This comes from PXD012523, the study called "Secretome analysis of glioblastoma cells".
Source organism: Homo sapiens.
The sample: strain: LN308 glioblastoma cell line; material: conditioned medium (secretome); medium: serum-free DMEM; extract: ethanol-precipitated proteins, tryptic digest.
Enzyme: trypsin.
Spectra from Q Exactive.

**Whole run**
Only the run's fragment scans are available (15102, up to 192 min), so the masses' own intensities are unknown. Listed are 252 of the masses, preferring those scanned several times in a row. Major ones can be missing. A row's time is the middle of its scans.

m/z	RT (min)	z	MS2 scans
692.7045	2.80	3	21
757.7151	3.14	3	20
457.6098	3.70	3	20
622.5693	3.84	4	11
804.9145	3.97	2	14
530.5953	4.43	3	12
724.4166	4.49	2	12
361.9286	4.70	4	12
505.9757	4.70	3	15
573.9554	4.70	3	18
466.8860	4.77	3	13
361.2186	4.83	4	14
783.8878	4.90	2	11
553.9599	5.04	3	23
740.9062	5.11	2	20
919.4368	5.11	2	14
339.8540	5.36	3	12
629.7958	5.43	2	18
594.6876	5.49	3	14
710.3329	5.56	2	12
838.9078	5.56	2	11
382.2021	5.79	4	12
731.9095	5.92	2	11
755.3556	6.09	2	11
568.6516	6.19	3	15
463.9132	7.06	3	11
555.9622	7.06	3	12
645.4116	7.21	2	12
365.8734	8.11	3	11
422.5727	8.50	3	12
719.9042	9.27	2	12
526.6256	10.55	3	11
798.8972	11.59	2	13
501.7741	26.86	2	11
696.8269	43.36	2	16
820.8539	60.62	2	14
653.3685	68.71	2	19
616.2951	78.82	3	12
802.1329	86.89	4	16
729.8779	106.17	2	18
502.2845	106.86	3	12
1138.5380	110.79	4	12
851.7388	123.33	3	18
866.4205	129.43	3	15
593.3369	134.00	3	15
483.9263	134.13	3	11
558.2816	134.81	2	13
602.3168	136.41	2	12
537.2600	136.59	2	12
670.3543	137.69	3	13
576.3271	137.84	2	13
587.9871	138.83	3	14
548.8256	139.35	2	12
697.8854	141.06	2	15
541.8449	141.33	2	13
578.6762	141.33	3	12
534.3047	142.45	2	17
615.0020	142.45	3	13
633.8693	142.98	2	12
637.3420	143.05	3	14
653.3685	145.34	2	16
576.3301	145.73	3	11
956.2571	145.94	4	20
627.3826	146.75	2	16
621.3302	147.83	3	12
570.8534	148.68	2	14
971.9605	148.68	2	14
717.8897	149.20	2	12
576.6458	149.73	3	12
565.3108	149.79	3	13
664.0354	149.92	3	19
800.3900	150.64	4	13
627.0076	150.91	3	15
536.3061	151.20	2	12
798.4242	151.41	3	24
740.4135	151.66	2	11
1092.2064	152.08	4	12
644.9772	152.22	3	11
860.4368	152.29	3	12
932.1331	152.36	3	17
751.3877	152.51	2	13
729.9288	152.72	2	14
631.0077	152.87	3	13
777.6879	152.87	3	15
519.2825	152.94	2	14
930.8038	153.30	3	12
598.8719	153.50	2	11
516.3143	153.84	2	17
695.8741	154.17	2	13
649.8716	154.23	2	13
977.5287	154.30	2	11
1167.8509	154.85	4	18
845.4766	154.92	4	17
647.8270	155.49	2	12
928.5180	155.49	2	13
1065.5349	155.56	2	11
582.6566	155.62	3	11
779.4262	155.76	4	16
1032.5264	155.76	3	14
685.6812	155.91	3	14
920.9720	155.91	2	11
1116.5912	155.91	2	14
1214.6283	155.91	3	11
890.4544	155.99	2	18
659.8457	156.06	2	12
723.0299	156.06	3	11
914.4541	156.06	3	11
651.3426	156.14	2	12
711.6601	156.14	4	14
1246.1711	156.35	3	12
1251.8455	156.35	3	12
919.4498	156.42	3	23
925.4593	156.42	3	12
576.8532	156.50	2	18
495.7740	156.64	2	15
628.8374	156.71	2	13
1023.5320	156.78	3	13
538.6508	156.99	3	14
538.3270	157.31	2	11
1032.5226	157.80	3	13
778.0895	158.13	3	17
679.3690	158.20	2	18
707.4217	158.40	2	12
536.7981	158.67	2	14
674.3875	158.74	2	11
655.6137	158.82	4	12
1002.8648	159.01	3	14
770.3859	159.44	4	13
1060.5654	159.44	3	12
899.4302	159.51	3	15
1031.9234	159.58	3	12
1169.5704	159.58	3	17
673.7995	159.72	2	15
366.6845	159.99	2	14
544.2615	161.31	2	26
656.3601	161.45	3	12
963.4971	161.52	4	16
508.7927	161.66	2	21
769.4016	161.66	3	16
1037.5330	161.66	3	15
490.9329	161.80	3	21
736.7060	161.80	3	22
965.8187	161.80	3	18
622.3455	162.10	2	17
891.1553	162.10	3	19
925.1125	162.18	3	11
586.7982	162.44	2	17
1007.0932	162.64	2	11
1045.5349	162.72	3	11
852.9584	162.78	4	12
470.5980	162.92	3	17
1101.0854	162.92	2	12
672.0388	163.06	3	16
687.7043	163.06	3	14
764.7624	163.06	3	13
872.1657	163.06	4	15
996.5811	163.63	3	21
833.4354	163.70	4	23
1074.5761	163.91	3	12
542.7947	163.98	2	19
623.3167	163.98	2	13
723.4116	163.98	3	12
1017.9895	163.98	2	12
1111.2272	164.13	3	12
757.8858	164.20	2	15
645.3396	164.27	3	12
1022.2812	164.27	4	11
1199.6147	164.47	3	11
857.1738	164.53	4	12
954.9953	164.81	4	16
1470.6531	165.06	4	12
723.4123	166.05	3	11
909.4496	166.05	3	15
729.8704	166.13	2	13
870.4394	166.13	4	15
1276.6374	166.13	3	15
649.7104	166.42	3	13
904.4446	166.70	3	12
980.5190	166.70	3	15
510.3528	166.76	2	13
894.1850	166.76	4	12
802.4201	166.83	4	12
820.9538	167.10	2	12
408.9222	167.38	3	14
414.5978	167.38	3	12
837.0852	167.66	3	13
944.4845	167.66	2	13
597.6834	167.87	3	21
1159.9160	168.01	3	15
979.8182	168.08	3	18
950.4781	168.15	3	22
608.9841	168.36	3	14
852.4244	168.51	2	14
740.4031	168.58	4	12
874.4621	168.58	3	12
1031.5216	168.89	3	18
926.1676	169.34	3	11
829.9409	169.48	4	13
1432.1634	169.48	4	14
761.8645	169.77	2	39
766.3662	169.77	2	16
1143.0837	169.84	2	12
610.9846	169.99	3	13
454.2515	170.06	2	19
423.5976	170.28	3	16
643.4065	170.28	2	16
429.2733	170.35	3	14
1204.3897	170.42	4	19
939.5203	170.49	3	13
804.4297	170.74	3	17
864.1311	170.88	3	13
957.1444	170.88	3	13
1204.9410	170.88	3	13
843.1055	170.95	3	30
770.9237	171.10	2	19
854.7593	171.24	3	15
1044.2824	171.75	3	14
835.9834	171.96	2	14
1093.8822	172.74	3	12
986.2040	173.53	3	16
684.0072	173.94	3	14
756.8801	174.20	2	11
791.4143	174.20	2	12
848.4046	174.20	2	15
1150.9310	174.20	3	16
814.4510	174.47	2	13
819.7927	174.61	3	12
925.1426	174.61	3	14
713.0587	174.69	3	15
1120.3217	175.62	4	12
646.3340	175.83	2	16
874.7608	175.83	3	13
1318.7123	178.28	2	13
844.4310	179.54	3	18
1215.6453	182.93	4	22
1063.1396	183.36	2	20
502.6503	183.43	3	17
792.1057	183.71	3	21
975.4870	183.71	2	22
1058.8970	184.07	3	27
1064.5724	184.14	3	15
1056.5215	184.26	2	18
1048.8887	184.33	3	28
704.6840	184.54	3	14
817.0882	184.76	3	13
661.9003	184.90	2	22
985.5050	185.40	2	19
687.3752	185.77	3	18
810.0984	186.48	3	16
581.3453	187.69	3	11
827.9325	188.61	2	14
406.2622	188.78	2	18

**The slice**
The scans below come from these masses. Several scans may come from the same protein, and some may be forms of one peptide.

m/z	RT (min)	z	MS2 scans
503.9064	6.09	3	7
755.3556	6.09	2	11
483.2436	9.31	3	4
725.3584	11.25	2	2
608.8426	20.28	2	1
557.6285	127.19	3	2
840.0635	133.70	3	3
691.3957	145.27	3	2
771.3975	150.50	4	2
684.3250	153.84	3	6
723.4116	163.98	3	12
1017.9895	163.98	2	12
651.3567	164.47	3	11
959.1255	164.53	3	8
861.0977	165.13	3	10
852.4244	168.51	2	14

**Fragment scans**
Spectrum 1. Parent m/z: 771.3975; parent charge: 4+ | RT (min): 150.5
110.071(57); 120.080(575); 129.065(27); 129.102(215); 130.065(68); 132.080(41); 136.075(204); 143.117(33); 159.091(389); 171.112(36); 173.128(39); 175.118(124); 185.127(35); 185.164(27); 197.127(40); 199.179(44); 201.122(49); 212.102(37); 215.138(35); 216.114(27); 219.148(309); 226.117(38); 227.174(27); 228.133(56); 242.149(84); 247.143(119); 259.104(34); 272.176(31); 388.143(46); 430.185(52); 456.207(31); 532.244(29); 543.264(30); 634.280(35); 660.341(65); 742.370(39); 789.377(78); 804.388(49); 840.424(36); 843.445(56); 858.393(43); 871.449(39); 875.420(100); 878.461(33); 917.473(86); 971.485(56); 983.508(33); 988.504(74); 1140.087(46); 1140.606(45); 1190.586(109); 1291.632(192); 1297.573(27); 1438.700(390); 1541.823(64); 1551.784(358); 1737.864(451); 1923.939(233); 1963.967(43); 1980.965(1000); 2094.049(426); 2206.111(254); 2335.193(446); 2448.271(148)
Peak assignments: y1 = 175.118, y4 = 532.244, y5 = 660.341, y6 = 789.377, y7 = 917.473, y9 = 1190.586, y10 = 1291.632, y11 = 1438.700, y12 = 1551.784, y13 = 1737.864, y14 = 1923.939, y15 = 1980.965, y16 = 2094.049, y19 = 2335.193, y20 = 2448.271, b2 = 247.143, b6 = 634.280, b8 = 804.388, b9 = 875.420, b10 = 988.504, b9-17 = 858.393, b10-17 = 971.485, b12-18 = 1140.606, a2 = 219.148, internal-GA = 129.065, internal-LG-28 = 143.117, internal-LG = 171.112, internal-AL = 185.127, internal-LL-28 = 199.179, internal-LL = 227.174, internal-LGA = 242.149, internal-SGN = 259.104, internal-SGNE = 388.143, internal-GWW = 430.185, Imm-F = 120.080, Imm-W = 159.091
First choice: VFSGNELGALLGWWLFTSWKEKNQDR selected as M+1 (confidence 0.99)
Protein: Phosphopentomutase (PGM2, Q96G03)

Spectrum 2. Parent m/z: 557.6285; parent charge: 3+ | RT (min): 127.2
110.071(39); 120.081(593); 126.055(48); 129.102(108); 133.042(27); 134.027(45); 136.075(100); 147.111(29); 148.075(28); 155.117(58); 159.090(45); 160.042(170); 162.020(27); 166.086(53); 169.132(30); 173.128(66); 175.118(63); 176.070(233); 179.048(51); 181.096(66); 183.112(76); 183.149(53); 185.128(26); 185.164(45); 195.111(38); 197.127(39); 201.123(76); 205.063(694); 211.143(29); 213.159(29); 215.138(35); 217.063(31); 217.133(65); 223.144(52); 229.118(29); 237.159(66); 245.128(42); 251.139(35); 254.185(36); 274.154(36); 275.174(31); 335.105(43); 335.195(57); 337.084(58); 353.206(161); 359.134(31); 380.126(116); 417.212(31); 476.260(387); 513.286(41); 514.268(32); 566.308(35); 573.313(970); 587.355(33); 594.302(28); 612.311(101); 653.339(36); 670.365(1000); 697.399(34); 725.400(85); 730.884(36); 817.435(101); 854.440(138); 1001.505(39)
Peak assignments: y1 = 175.118, y4 = 476.260, y5 = 573.313, y6 = 670.365, y7 = 817.435, b2 = 254.185, b5 = 612.311, b6 = 725.400, b7 = 854.440, b8 = 1001.505, y6-17 = 653.339, b2-17 = 237.159, b5-18 = 594.302, a6 = 697.399, internal-PP = 195.111, internal-DI-28 = 201.123, internal-FP-28 = 217.133, internal-DI = 229.118, internal-FP = 245.128, internal-WGD = 359.134, Imm-F = 120.081, Imm-W = 159.090
First choice: (+26)-VKWGDIEFPPPFGR (confidence 0.85)
Protein: ATP-citrate synthase (ACLY, P53396)

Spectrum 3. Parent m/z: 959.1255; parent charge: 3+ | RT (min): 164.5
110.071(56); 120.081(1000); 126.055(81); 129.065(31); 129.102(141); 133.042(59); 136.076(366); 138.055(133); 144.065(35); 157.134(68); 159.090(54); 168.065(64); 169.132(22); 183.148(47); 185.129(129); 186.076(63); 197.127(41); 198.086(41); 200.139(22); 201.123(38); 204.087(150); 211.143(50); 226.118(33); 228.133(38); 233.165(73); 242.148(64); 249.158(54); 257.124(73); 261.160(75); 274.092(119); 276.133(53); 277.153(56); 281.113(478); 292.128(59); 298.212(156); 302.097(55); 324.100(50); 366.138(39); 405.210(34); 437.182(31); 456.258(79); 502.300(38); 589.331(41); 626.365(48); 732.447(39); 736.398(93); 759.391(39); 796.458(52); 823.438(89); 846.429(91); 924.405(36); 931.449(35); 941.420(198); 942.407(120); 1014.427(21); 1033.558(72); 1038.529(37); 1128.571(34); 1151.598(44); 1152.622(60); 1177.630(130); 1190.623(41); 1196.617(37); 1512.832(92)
Peak assignments: y2 = 281.113, b2 = 185.129, b3 = 298.212, b5 = 589.331, b6 = 736.398, b7 = 823.438, b9 = 1033.558, b10 = 1196.617, a2 = 157.134, internal-PI-28 = 183.148, internal-NI-28 = 200.139, internal-IS = 201.123, internal-PI = 211.143, internal-NI = 228.133, internal-IF-28 = 233.165, internal-IY-28 = 249.158, internal-QQ = 257.124, internal-IF = 261.160, internal-QF = 276.133, internal-IY = 277.153, internal-YQ = 292.128, internal-C(cam)Y = 324.100, internal-IYQ = 405.210, internal-C(cam)YI = 437.182, Imm-F = 120.081, Imm-C(cam) = 133.042, Imm-Y = 136.076
First choice: ALIYQFSPIYTGNISSFQQC(cam)YIFD (confidence 0.90)
Protein: Gamma-glutamyl hydrolase (GGH, Q92820)

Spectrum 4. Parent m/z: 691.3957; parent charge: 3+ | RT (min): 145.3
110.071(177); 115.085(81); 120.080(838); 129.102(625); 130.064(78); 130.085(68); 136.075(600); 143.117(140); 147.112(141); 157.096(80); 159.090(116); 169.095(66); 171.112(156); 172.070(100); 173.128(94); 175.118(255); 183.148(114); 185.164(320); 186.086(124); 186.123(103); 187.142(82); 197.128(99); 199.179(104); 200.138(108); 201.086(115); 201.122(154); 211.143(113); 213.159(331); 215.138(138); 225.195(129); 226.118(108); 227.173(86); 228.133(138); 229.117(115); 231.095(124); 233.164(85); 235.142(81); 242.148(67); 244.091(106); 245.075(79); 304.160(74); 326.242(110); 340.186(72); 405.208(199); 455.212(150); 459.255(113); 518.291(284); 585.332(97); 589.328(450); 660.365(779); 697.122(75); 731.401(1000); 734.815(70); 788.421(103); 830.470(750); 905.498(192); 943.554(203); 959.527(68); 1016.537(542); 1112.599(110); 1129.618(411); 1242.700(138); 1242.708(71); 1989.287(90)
Peak assignments: y1 = 175.118, y2 = 304.160, y3 = 405.208, y4 = 518.291, y5 = 589.328, y7 = 731.401, y8 = 830.470, y9 = 943.554, b2 = 213.159, b3 = 326.242, b6 = 660.365, b7 = 788.421, b9 = 1016.537, b10 = 1129.618, b11 = 1242.708, b5-18 = 585.332, b10-17 = 1112.599, a2 = 185.164, internal-VA-28 = 143.117, internal-VA = 171.112, internal-NG = 172.070, internal-GQ = 186.086, internal-LT-28 = 187.142, internal-LT-18 = 197.128, internal-LI-28 = 199.179, internal-LD-28 = 201.122, internal-LT = 215.138, internal-LI = 227.173, internal-LD = 229.117, internal-TE = 231.095, internal-QL = 242.148, Imm-Y = 136.075
First choice: VLIYNGQLDIIVAAALTER (confidence 0.99)
Protein: Probable serine carboxypeptidase CPVL (CPVL, Q9H3G5)

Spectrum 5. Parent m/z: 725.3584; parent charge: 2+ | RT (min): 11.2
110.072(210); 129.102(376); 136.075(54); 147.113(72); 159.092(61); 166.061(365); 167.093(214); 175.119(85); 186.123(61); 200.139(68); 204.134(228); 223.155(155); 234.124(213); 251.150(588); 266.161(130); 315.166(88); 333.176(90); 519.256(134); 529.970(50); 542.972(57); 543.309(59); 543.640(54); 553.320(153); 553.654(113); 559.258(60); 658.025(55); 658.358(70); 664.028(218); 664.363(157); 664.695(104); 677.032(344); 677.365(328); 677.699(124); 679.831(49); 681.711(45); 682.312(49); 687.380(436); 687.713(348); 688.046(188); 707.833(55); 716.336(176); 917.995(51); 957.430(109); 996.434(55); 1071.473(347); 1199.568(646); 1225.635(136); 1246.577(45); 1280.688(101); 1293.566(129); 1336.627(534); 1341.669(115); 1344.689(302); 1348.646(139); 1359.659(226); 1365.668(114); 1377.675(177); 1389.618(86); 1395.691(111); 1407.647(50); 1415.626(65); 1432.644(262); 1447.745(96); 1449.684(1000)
Peak assignments: y1 = 147.113, y2 = 204.134, y3 = 333.176, y4 = 519.256, y5 = 682.312, y8 = 957.430, y9 = 1071.473, y10 = 1199.568, y11 = 1336.627, b2 = 251.150, b10 = 1246.577, y1-18 = 129.102, y2-18 = 186.123, y3-18 = 315.166, a2 = 223.155, Imm-H = 110.072, Imm-Y = 136.075, Imm-W = 159.092
First choice: IHKNSSTYWEGK (confidence 0.99)
Protein: Threonine--tRNA ligase 1, cytoplasmic (TARS1, P26639)

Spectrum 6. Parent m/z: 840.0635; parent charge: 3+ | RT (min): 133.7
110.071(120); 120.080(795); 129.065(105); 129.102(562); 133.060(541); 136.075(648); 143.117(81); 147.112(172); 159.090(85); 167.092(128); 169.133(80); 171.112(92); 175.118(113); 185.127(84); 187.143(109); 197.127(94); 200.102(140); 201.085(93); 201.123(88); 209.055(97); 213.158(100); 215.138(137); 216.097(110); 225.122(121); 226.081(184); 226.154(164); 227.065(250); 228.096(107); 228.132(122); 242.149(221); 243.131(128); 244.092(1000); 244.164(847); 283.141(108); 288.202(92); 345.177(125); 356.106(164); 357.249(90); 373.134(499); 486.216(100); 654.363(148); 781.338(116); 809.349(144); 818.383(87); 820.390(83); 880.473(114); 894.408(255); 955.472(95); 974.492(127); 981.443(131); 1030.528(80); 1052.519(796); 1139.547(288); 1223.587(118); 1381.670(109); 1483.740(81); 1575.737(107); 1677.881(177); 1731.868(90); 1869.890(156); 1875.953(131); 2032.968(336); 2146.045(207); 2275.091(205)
Peak assignments: y1 = 147.112, y2 = 244.164, y3 = 357.249, y8 = 955.472, y9 = 1052.519, y10 = 1139.547, y12 = 1381.670, y13 = 1575.737, y15 = 1869.890, y16 = 2032.968, y17 = 2146.045, y18 = 2275.091, b2 = 244.092, b3 = 373.134, b4 = 486.216, y1-18 = 129.102, y2-18 = 226.154, b2-18 = 226.081, b2-17 = 227.065, b3-17 = 356.106, a2 = 216.097, internal-LS = 201.123, internal-EL-28 = 215.138, internal-EL-18 = 225.122, internal-EL = 243.131, Imm-H = 110.071, Imm-F = 120.080, Imm-Y = 136.075
First choice: DQELYFFH(cam)ELSPGSC(cam)FFLPK (confidence 0.85)
Protein: Threonine--tRNA ligase 1, cytoplasmic (TARS1, P26639)

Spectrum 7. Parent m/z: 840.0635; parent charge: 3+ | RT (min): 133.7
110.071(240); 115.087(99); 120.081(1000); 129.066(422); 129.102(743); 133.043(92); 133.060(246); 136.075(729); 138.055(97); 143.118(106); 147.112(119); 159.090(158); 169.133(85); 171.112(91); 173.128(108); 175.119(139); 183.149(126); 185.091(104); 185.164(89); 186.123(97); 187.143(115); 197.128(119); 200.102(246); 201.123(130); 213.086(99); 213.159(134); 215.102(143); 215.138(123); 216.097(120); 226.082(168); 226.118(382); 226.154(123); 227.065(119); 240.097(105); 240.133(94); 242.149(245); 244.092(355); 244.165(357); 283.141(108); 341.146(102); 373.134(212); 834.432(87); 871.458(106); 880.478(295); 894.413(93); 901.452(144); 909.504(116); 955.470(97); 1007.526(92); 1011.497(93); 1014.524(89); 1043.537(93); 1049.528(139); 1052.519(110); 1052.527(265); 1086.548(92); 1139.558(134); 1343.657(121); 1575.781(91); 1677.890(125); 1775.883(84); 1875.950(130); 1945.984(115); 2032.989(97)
Peak assignments: y1 = 147.112, y2 = 244.165, y8 = 955.470, y9 = 1052.527, y10 = 1139.558, y13 = 1575.781, y16 = 2032.989, b2 = 244.092, b3 = 373.134, y1-18 = 129.102, y2-18 = 226.154, b2-18 = 226.082, b2-17 = 227.065, a2 = 216.097, Imm-H = 110.071, Imm-F = 120.081, Imm-C(cam) = 133.043, Imm-Y = 136.075
First choice: DQELYFFH(cam)ELSPGSC(cam)FFLPK (confidence 0.35)
Protein: Threonine--tRNA ligase 1, cytoplasmic (TARS1, P26639), if the peptide is right

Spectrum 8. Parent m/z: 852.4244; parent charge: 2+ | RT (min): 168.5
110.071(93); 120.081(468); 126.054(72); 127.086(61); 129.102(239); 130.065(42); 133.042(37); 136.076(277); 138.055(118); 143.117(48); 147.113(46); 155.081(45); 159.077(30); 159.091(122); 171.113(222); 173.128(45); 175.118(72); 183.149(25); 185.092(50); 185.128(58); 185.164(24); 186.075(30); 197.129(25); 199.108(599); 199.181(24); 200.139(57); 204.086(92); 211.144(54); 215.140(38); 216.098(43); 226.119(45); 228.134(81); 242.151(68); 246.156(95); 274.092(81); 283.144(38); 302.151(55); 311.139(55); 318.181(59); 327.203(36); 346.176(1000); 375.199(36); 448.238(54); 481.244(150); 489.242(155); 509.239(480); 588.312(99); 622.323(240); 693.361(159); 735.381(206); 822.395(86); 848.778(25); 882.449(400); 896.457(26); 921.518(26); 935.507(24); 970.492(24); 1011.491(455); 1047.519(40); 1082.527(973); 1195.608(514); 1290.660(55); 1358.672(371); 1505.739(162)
Peak assignments: y1 = 175.118, y2 = 246.156, y3 = 375.199, y4 = 489.242, y5 = 588.312, y6 = 735.381, y7 = 882.449, y8 = 1011.491, y9 = 1082.527, y10 = 1195.608, y11 = 1358.672, y12 = 1505.739, b2 = 199.108, b3 = 346.176, b4 = 509.239, b5 = 622.323, b6 = 693.361, a2 = 171.113, a3 = 318.181, a4 = 481.244, internal-LA = 185.128, internal-FY-28 = 283.144, internal-FY = 311.139, Imm-F = 120.081, Imm-Y = 136.076
First choice: (+26)-TAFYLAEFFVNEAR (confidence 0.90)
Protein: Gamma-glutamyl hydrolase (GGH, Q92820)

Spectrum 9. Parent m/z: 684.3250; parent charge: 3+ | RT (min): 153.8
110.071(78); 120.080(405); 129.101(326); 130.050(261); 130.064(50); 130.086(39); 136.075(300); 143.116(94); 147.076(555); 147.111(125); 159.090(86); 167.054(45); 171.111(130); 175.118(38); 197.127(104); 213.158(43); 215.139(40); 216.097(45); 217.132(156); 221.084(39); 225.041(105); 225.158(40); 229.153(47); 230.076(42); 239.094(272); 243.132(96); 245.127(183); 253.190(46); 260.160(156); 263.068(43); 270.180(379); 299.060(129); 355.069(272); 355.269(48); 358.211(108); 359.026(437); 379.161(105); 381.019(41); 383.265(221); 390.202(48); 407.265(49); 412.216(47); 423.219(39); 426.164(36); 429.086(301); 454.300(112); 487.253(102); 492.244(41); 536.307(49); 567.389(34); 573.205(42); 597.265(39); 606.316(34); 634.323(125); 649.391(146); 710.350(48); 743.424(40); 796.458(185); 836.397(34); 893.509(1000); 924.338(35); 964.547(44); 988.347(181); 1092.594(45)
Peak assignments: y1 = 147.111, y3 = 407.265, y4 = 536.307, y5 = 649.391, y6 = 796.458, y7 = 893.509, y8 = 964.547, b3 = 426.164, b4 = 573.205, b8 = 988.347, y1-18 = 129.101, y1-17 = 130.086, internal-GGD = 230.076, internal-PFI = 358.211, internal-FIE = 390.202, internal-PFIE = 487.253, internal-PFIEF = 634.323, Imm-F = 120.080, Imm-Y = 136.075, Imm-W = 159.090
First choice: YFDM(ox)WGGDVAPFIEFLK (confidence 0.99)
Protein: Protein FAM3C (FAM3C, Q92520)

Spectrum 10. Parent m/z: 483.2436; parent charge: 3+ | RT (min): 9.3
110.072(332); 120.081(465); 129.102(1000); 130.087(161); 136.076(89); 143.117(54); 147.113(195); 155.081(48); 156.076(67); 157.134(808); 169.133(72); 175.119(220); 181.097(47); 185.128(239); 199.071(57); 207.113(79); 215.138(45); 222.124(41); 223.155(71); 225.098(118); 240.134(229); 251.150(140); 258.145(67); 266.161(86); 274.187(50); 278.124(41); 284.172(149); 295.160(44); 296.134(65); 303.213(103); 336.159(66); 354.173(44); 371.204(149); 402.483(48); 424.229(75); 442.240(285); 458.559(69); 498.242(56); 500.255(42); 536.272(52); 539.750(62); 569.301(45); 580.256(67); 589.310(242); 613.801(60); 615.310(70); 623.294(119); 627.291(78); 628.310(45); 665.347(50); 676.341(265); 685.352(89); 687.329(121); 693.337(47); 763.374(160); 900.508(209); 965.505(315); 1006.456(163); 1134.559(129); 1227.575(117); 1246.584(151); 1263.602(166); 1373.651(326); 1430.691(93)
Peak assignments: y1 = 147.113, y2 = 284.172, y3 = 371.204, y4 = 442.240, y5 = 589.310, y5^2 = 295.160, y6 = 676.341, y7 = 763.374, y9 = 1006.456, y10 = 1134.559, y11 = 1263.602, b2 = 185.128, b6 = 685.352, y1-18 = 129.102, y1-17 = 130.087, y2-18 = 266.161, y4-18 = 424.229, y11-18^2 = 623.294, a2 = 157.134, internal-SH = 225.098, internal-EK-18 = 240.134, internal-EK = 258.145, internal-ASH-18 = 278.124, internal-ASH = 296.134, Imm-H = 110.072, Imm-F = 120.081
First choice: ALEKNESSFASHK (confidence 0.99)
Protein: Regulator of microtubule dynamics protein 1 (RMDN1, Q96DB5)

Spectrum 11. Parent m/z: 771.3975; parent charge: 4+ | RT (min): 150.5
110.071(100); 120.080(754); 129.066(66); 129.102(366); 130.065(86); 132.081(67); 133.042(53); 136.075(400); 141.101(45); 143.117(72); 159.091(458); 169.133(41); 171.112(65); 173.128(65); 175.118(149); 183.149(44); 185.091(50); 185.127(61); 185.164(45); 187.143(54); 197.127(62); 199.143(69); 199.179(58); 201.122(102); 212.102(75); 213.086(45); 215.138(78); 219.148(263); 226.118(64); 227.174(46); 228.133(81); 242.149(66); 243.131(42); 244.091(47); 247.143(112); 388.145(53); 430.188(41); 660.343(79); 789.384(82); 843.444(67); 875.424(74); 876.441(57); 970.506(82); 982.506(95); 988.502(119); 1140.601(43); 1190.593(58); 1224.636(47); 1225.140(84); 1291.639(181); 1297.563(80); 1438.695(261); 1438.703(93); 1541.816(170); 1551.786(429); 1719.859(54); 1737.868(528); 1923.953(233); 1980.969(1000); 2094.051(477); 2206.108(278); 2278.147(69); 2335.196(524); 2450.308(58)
Peak assignments: y1 = 175.118, y5 = 660.343, y6 = 789.384, y9 = 1190.593, y10 = 1291.639, y11 = 1438.703, y12 = 1551.786, y13 = 1737.868, y14 = 1923.953, y15 = 1980.969, y16 = 2094.051, y19 = 2335.196, y20^2 = 1224.636, b2 = 247.143, b9 = 875.424, b10 = 988.502, y13-18 = 1719.859, b10-18 = 970.506, b12-18 = 1140.601, a2 = 219.148, internal-GA = 129.066, internal-LG-28 = 143.117, internal-LG = 171.112, internal-AL = 185.127, internal-LL-28 = 199.179, internal-EL-28 = 215.138, internal-LL = 227.174, internal-LGA = 242.149, internal-EL = 243.131, internal-NE = 244.091, internal-SGNE = 388.145, internal-GWW = 430.188, Imm-F = 120.080, Imm-W = 159.091, y20^2+i = 1225.140
First choice: VFSGNELGALLGWWLFTSWKEKNQDR selected as M+1 (confidence 0.99)
Protein: Phosphopentomutase (PGM2, Q96G03)

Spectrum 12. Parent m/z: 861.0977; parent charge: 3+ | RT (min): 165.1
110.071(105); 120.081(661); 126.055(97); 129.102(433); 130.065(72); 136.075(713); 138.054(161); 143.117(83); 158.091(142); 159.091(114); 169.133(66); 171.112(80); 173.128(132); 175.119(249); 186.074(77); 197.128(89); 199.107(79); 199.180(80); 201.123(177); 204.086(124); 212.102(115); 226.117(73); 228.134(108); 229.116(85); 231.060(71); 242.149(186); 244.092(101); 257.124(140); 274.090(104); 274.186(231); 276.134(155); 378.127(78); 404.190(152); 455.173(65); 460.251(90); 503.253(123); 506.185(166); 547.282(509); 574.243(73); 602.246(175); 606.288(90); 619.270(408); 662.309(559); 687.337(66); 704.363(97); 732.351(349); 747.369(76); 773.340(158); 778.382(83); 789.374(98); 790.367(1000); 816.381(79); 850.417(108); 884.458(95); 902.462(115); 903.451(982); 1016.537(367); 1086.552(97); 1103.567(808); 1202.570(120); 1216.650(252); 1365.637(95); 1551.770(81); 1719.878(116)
Peak assignments: y1 = 175.119, y2 = 274.186, y4 = 460.251, y5 = 547.282, y6 = 662.309, y7 = 790.367, y8 = 903.451, y9 = 1016.537, y10 = 1103.567, y11 = 1216.650, y14 = 1551.770, b2 = 231.060, b3 = 378.127, b4 = 506.185, b5 = 619.270, b6 = 732.351, b7 = 789.374, b8 = 902.462, b11 = 1202.570, b12 = 1365.637, y1-17 = 158.091, y7-17 = 773.340, y10-17 = 1086.552, b5-17 = 602.246, b8-18 = 884.458, a6 = 704.363, internal-IG-28 = 143.117, internal-IG = 171.112, internal-LS-28 = 173.128, internal-LS = 201.123, internal-EV = 229.116, internal-QL = 242.149, internal-QD = 244.092, internal-FQ = 276.134, Imm-F = 120.081, Imm-Y = 136.075
First choice: N(deam)DFQLIGIQDGYLSLLQDSGEVR (confidence 0.98)
Protein: Eukaryotic translation initiation factor 5A-1 (EIF5A, P63241)

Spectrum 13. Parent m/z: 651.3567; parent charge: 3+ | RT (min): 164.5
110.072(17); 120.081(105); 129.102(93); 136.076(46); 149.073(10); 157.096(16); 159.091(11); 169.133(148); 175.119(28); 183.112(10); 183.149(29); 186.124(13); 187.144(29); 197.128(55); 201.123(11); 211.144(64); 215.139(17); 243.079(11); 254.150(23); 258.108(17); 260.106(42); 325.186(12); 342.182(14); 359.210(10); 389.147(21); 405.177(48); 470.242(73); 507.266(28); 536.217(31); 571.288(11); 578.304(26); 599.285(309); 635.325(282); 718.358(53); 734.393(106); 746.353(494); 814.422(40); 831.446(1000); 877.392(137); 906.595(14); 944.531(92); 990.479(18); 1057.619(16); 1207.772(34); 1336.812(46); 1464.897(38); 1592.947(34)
Peak assignments: y5 = 599.285, y7 = 877.392, y8 = 990.479, y1-18 = 129.102, Imm-H = 110.072, Imm-F = 120.081, Imm-Y = 136.076
First choice: KTRHVNILLFMGYMTK (confidence 0.60)
Protein: RAF proto-oncogene serine/threonine-protein kinase (RAF1, P04049), if the peptide is right

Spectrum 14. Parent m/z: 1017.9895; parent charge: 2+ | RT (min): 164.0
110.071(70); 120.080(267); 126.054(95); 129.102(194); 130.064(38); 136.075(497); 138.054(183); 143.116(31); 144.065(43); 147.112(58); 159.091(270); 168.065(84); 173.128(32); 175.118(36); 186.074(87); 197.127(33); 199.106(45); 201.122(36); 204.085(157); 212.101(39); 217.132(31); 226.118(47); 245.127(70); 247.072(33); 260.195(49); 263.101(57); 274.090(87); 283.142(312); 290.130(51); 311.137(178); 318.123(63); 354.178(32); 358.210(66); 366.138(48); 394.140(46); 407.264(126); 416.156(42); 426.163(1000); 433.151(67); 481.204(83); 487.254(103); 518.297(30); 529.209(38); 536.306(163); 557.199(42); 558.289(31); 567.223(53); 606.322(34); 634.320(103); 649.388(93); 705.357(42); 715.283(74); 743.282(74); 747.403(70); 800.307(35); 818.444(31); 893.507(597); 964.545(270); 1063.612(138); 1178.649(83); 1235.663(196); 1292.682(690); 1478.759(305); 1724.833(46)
Compared with scan 9, this peptide measures about 15.99 Da lighter. Shared peaks include that scan's b3, y1, y3, y4, y5, y7 and y8.
Peak assignments: y1 = 147.112, y2 = 260.195, y3 = 407.264, y4 = 536.306, y5 = 649.388, y7 = 893.507, y8 = 964.545, y9 = 1063.612, y10 = 1178.649, y11 = 1235.663, y12 = 1292.682, y13 = 1478.759, y15 = 1724.833, b2 = 311.137, b3 = 426.163, b4 = 557.199, b5 = 743.282, b6 = 800.307, y1-18 = 129.102, y4-18 = 518.297, a2 = 283.142, a4 = 529.209, a5 = 715.283, internal-PF-28 = 217.132, internal-PF = 245.127, internal-DM = 247.072, internal-FD = 263.101, internal-MW-28 = 290.130, internal-MW = 318.123, internal-PFI = 358.210, internal-FDM = 394.140, internal-WGGD = 416.156, internal-DMW = 433.151, internal-PFIE = 487.254, internal-PFIEF = 634.320, internal-PFIEFL = 747.403, Imm-F = 120.080, Imm-Y = 136.075, Imm-W = 159.091
First choice: YFDMWGGDVAPFIEFLK (confidence 0.99)
Protein: Protein FAM3C (FAM3C, Q92520)

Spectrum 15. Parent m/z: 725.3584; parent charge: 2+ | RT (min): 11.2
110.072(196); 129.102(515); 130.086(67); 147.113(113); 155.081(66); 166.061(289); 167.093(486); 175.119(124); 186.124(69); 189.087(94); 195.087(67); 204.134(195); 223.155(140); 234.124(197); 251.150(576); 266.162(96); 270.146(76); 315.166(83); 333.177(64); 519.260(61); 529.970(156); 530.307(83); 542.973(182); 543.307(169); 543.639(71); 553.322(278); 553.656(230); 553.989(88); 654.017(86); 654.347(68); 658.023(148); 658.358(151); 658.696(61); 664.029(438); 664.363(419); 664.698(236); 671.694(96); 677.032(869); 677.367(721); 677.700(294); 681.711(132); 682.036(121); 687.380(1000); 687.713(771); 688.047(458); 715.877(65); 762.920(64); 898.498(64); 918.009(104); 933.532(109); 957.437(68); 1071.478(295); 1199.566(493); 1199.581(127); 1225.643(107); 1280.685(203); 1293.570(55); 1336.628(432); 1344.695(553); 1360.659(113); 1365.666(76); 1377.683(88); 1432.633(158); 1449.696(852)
The same precursor as scan 5 and at about the same time. The peaks in common include that scan's y1, y2, y3, y4, y8, y9, y10 and y11.
Peak assignments: y1 = 147.113, y2 = 204.134, y3 = 333.177, y4 = 519.260, y8 = 957.437, y9 = 1071.478, y10 = 1199.566, y11 = 1336.628, b2 = 251.150, y1-18 = 129.102, y1-17 = 130.086, y2-18 = 186.124, y3-18 = 315.166, a2 = 223.155, Imm-H = 110.072
First choice: IHKNSSTYWEGK (confidence 0.99)
Protein: Threonine--tRNA ligase 1, cytoplasmic (TARS1, P26639)

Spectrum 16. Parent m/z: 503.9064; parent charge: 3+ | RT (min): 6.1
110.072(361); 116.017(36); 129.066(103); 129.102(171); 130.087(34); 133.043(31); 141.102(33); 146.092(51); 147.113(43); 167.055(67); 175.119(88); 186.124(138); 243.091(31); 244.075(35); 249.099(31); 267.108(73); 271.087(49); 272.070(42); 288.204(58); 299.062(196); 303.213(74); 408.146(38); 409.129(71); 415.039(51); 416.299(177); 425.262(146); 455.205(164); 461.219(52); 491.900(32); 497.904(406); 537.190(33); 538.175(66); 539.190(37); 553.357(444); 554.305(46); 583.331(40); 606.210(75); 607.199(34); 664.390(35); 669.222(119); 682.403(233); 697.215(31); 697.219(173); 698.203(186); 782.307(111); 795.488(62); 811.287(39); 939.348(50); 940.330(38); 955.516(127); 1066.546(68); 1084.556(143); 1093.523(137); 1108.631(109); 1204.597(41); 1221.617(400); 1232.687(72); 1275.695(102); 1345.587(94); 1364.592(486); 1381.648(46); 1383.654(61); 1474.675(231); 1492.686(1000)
Peak assignments: y1 = 147.113, y2 = 303.213, y3 = 416.299, y4 = 553.357, y5 = 682.403, y6 = 795.488, y7 = 955.516, y8 = 1084.556, y9 = 1221.617, y10 = 1381.648, y10^3 = 461.219, y1-18 = 129.102, y1-17 = 130.087, y5-18 = 664.390, y8-18 = 1066.546, y9-17 = 1204.597, b2-18 = 271.087, b2-17 = 272.070, b3-18 = 408.146, b3-17 = 409.129, b4-18 = 537.190, b4-17 = 538.175, b5-18 = 697.219, b5-17 = 698.203, b6-17 = 811.287, b7-18 = 939.348, b7-17 = 940.330, b10-18 = 1345.587, precursor-18^3 = 497.904, internal-HE-18 = 249.099, internal-HE = 267.108, Imm-H = 110.072, Imm-C(cam) = 133.043
First choice: QC(cam)HEC(cam)IEHIRK (confidence 0.99)
Protein: Probable serine carboxypeptidase CPVL (CPVL, Q9H3G5)

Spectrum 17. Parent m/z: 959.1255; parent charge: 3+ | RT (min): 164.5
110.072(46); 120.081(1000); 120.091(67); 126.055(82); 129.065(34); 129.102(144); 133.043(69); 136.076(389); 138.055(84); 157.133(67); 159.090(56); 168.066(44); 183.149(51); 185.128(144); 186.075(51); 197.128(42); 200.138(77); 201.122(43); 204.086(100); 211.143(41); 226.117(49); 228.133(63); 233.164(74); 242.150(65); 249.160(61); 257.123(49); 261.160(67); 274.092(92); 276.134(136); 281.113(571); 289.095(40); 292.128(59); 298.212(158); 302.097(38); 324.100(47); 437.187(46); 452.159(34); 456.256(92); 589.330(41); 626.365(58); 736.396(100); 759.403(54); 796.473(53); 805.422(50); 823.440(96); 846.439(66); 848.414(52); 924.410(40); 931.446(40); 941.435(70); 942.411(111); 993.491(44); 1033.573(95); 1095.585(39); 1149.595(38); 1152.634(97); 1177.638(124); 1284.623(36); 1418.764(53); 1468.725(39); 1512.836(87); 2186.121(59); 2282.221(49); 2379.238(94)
The same precursor as scan 3 and at about the same time. Recurring here: scan 3's b2, b3, b5, b6, b7, b9 and y2.
Peak assignments: y2 = 281.113, b2 = 185.128, b3 = 298.212, b5 = 589.330, b6 = 736.396, b7 = 823.440, b9 = 1033.573, b13 = 1468.725, b7-18 = 805.422, a2 = 157.133, internal-PI-28 = 183.149, internal-NI-28 = 200.138, internal-IS = 201.122, internal-PI = 211.143, internal-NI = 228.133, internal-IF-28 = 233.164, internal-QQ = 257.123, internal-IF = 261.160, internal-QF = 276.134, internal-QC(cam) = 289.095, internal-YQ = 292.128, internal-C(cam)Y = 324.100, internal-C(cam)YI = 437.187, internal-QC(cam)Y = 452.159, Imm-F = 120.081, Imm-C(cam) = 133.043, Imm-Y = 136.076
First choice: ALIYQFSPIYTGNISSFQQC(cam)YIFD (confidence 0.90)
Protein: Gamma-glutamyl hydrolase (GGH, Q92820)

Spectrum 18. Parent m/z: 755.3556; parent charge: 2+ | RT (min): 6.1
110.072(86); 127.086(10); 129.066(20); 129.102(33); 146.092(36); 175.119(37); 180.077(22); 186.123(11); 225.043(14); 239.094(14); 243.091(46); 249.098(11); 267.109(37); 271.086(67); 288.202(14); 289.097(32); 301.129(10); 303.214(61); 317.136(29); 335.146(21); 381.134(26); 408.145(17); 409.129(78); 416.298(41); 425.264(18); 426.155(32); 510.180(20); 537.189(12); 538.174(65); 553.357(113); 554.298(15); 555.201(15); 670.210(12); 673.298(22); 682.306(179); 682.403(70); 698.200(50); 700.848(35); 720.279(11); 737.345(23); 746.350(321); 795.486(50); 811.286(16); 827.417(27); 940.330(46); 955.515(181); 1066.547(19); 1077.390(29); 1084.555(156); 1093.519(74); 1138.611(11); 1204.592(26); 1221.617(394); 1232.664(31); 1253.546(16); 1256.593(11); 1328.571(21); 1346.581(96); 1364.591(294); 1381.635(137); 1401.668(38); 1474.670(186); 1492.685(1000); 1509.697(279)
Same neutral mass as scan 16, in a different charge state and at about the same time. Shared peaks include scan 16's y3, y4, y5, y6, y7, y8, y9 and y10.
Peak assignments: y2 = 303.214, y3 = 416.298, y4 = 553.357, y5 = 682.403, y6 = 795.486, y7 = 955.515, y8 = 1084.555, y9 = 1221.617, y10 = 1381.635, b2 = 289.097, b3 = 426.155, b4 = 555.201, b10^2 = 682.306, y1-18 = 129.102, y8-18 = 1066.547, y9-17 = 1204.592, b2-18 = 271.086, b3-18 = 408.145, b3-17 = 409.129, b4-18 = 537.189, b4-17 = 538.174, b5-17 = 698.200, b6-17 = 811.286, b7-17 = 940.330, b8-17 = 1077.390, b10-17 = 1346.581, b10-18^2 = 673.298, precursor-18^2 = 746.350, precursor = 1509.697, internal-HE-18 = 249.098, internal-HE = 267.109, Imm-H = 110.072
First choice: QC(cam)HEC(cam)IEHIRK (confidence 0.99)
Protein: Probable serine carboxypeptidase CPVL (CPVL, Q9H3G5)

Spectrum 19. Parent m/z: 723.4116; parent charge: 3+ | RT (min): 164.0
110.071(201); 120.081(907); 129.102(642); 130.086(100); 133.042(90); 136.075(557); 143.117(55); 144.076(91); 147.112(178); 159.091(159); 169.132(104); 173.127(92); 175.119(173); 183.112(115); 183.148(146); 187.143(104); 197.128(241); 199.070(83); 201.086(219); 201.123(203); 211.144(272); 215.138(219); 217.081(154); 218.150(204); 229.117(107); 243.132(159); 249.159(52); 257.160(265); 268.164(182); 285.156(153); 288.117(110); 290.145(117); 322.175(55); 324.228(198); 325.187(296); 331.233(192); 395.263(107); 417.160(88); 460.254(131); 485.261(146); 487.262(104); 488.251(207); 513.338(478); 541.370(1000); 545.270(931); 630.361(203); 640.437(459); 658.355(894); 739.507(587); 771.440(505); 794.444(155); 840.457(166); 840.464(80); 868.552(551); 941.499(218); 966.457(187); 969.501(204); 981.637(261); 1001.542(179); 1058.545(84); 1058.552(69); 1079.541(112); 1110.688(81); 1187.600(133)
Peak assignments: y1 = 147.112, y5 = 513.338, y9 = 1001.542, b8 = 794.444, b9 = 941.499, y1-18 = 129.102, y1-17 = 130.086, a2 = 197.128, Imm-F = 120.081, Imm-C(cam) = 133.042
First choice: (pyro)-QLLKDAAAFLLSC(cam)QIPGLVK (confidence 0.90)
Protein: Clustered mitochondria protein homolog (CLUH, O75153)

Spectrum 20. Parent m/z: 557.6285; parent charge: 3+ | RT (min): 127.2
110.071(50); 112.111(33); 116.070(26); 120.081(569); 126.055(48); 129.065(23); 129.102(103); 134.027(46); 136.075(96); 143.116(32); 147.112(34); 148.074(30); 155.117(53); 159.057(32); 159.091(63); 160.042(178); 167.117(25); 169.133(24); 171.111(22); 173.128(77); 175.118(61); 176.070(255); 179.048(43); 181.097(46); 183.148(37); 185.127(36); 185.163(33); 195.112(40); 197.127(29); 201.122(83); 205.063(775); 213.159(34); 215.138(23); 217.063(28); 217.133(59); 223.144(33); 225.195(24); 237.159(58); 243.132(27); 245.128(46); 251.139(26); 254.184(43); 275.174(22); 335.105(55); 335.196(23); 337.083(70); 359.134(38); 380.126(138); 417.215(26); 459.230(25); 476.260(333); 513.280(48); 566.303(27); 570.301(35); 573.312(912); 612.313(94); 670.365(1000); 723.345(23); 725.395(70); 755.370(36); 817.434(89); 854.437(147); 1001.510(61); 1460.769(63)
Same precursor as scan 2 and at about the same time. Recurring here: scan 2's b6, b7, b8, y1, y4, y5, y6 and y7.
Peak assignments: y1 = 175.118, y4 = 476.260, y5 = 573.312, y6 = 670.365, y7 = 817.434, b2 = 254.184, b5 = 612.313, b6 = 725.395, b7 = 854.437, b8 = 1001.510, y4-17 = 459.230, b2-17 = 237.159, internal-PP-28 = 167.117, internal-PP = 195.112, internal-IE-28 = 215.138, internal-FP-28 = 217.133, internal-IE = 243.132, internal-FP = 245.128, internal-WGD = 359.134, Imm-F = 120.081, Imm-W = 159.091
First choice: (+26)-VKWGDIEFPPPFGR (confidence 0.85)
Protein: ATP-citrate synthase (ACLY, P53396)

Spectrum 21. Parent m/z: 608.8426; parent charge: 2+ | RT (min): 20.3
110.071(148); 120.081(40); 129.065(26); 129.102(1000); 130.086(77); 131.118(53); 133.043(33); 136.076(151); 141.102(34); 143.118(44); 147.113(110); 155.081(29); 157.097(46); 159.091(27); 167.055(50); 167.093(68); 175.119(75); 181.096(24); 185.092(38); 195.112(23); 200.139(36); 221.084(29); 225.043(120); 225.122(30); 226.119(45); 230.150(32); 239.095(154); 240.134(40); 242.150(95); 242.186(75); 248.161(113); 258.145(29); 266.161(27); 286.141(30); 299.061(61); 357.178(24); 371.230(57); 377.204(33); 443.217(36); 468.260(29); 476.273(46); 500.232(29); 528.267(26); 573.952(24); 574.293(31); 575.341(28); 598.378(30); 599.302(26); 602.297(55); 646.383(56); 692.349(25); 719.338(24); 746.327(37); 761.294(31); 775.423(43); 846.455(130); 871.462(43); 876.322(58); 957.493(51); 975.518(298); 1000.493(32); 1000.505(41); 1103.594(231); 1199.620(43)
Peak assignments: y1 = 147.113, y2 = 248.161, y3 = 377.204, y4 = 476.273, y5 = 575.341, y6 = 646.383, y7 = 775.423, y8 = 846.455, y10 = 1103.594, b2 = 242.186, b3 = 371.230, y1-18 = 129.102, y1-17 = 130.086, y2-18 = 230.150, y9-18 = 957.493
First choice: IKEAEAVVETK (confidence 0.99)
Protein: Peptidyl-glycine alpha-amidating monooxygenase (PAM, P19021)

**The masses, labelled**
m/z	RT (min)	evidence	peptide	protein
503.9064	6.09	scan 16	QC(cam)HEC(cam)IEHIRK	CPVL
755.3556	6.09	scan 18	QC(cam)HEC(cam)IEHIRK	CPVL
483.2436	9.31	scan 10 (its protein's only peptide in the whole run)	ALEKNESSFASHK	RMDN1 (rests on one peptide)
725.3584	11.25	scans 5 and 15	IHKNSSTYWEGK	TARS1
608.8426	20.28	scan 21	IKEAEAVVETK	PAM
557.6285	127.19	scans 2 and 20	(+26)-VKWGDIEFPPPFGR	ACLY
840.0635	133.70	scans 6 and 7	DQELYFFH(cam)ELSPGSC(cam)FFLPK	TARS1
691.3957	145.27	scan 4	VLIYNGQLDIIVAAALTER	CPVL
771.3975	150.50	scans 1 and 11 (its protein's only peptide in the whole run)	VFSGNELGALLGWWLFTSWKEKNQDR selected as M+1	PGM2 (rests on one peptide)
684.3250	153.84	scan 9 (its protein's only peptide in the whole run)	YFDM(ox)WGGDVAPFIEFLK	FAM3C (rests on one peptide)
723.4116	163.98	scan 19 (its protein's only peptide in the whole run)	(pyro)-QLLKDAAAFLLSC(cam)QIPGLVK	CLUH (rests on one peptide)
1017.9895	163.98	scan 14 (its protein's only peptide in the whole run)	YFDMWGGDVAPFIEFLK	FAM3C (rests on one peptide)
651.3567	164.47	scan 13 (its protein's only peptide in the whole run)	KTRHVNILLFMGYMTK (uncertain)	RAF1, if the peptide is right (rests on one peptide)
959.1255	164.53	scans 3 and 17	ALIYQFSPIYTGNISSFQQC(cam)YIFD	GGH
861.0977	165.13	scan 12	N(deam)DFQLIGIQDGYLSLLQDSGEVR	EIF5A
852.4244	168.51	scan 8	(+26)-TAFYLAEFFVNEAR	GGH

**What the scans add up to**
- Scans 3, 8 and 17: 2 peptides of Gamma-glutamyl hydrolase (GGH, Q92820). These scans cover residues 267-280 and 295-318 of its 318 residues.
- Scans 4, 16 and 18: 2 peptides of Probable serine carboxypeptidase CPVL (CPVL, Q9H3G5). These scans cover residues 270-280 and 380-398 of its 476 residues.
- Scans 5, 6 and 15: 2 peptides of Threonine--tRNA ligase 1, cytoplasmic (TARS1, P26639). These scans cover residues 277-288 and 329-348 of its 723 residues. Scan 7 may belong here too.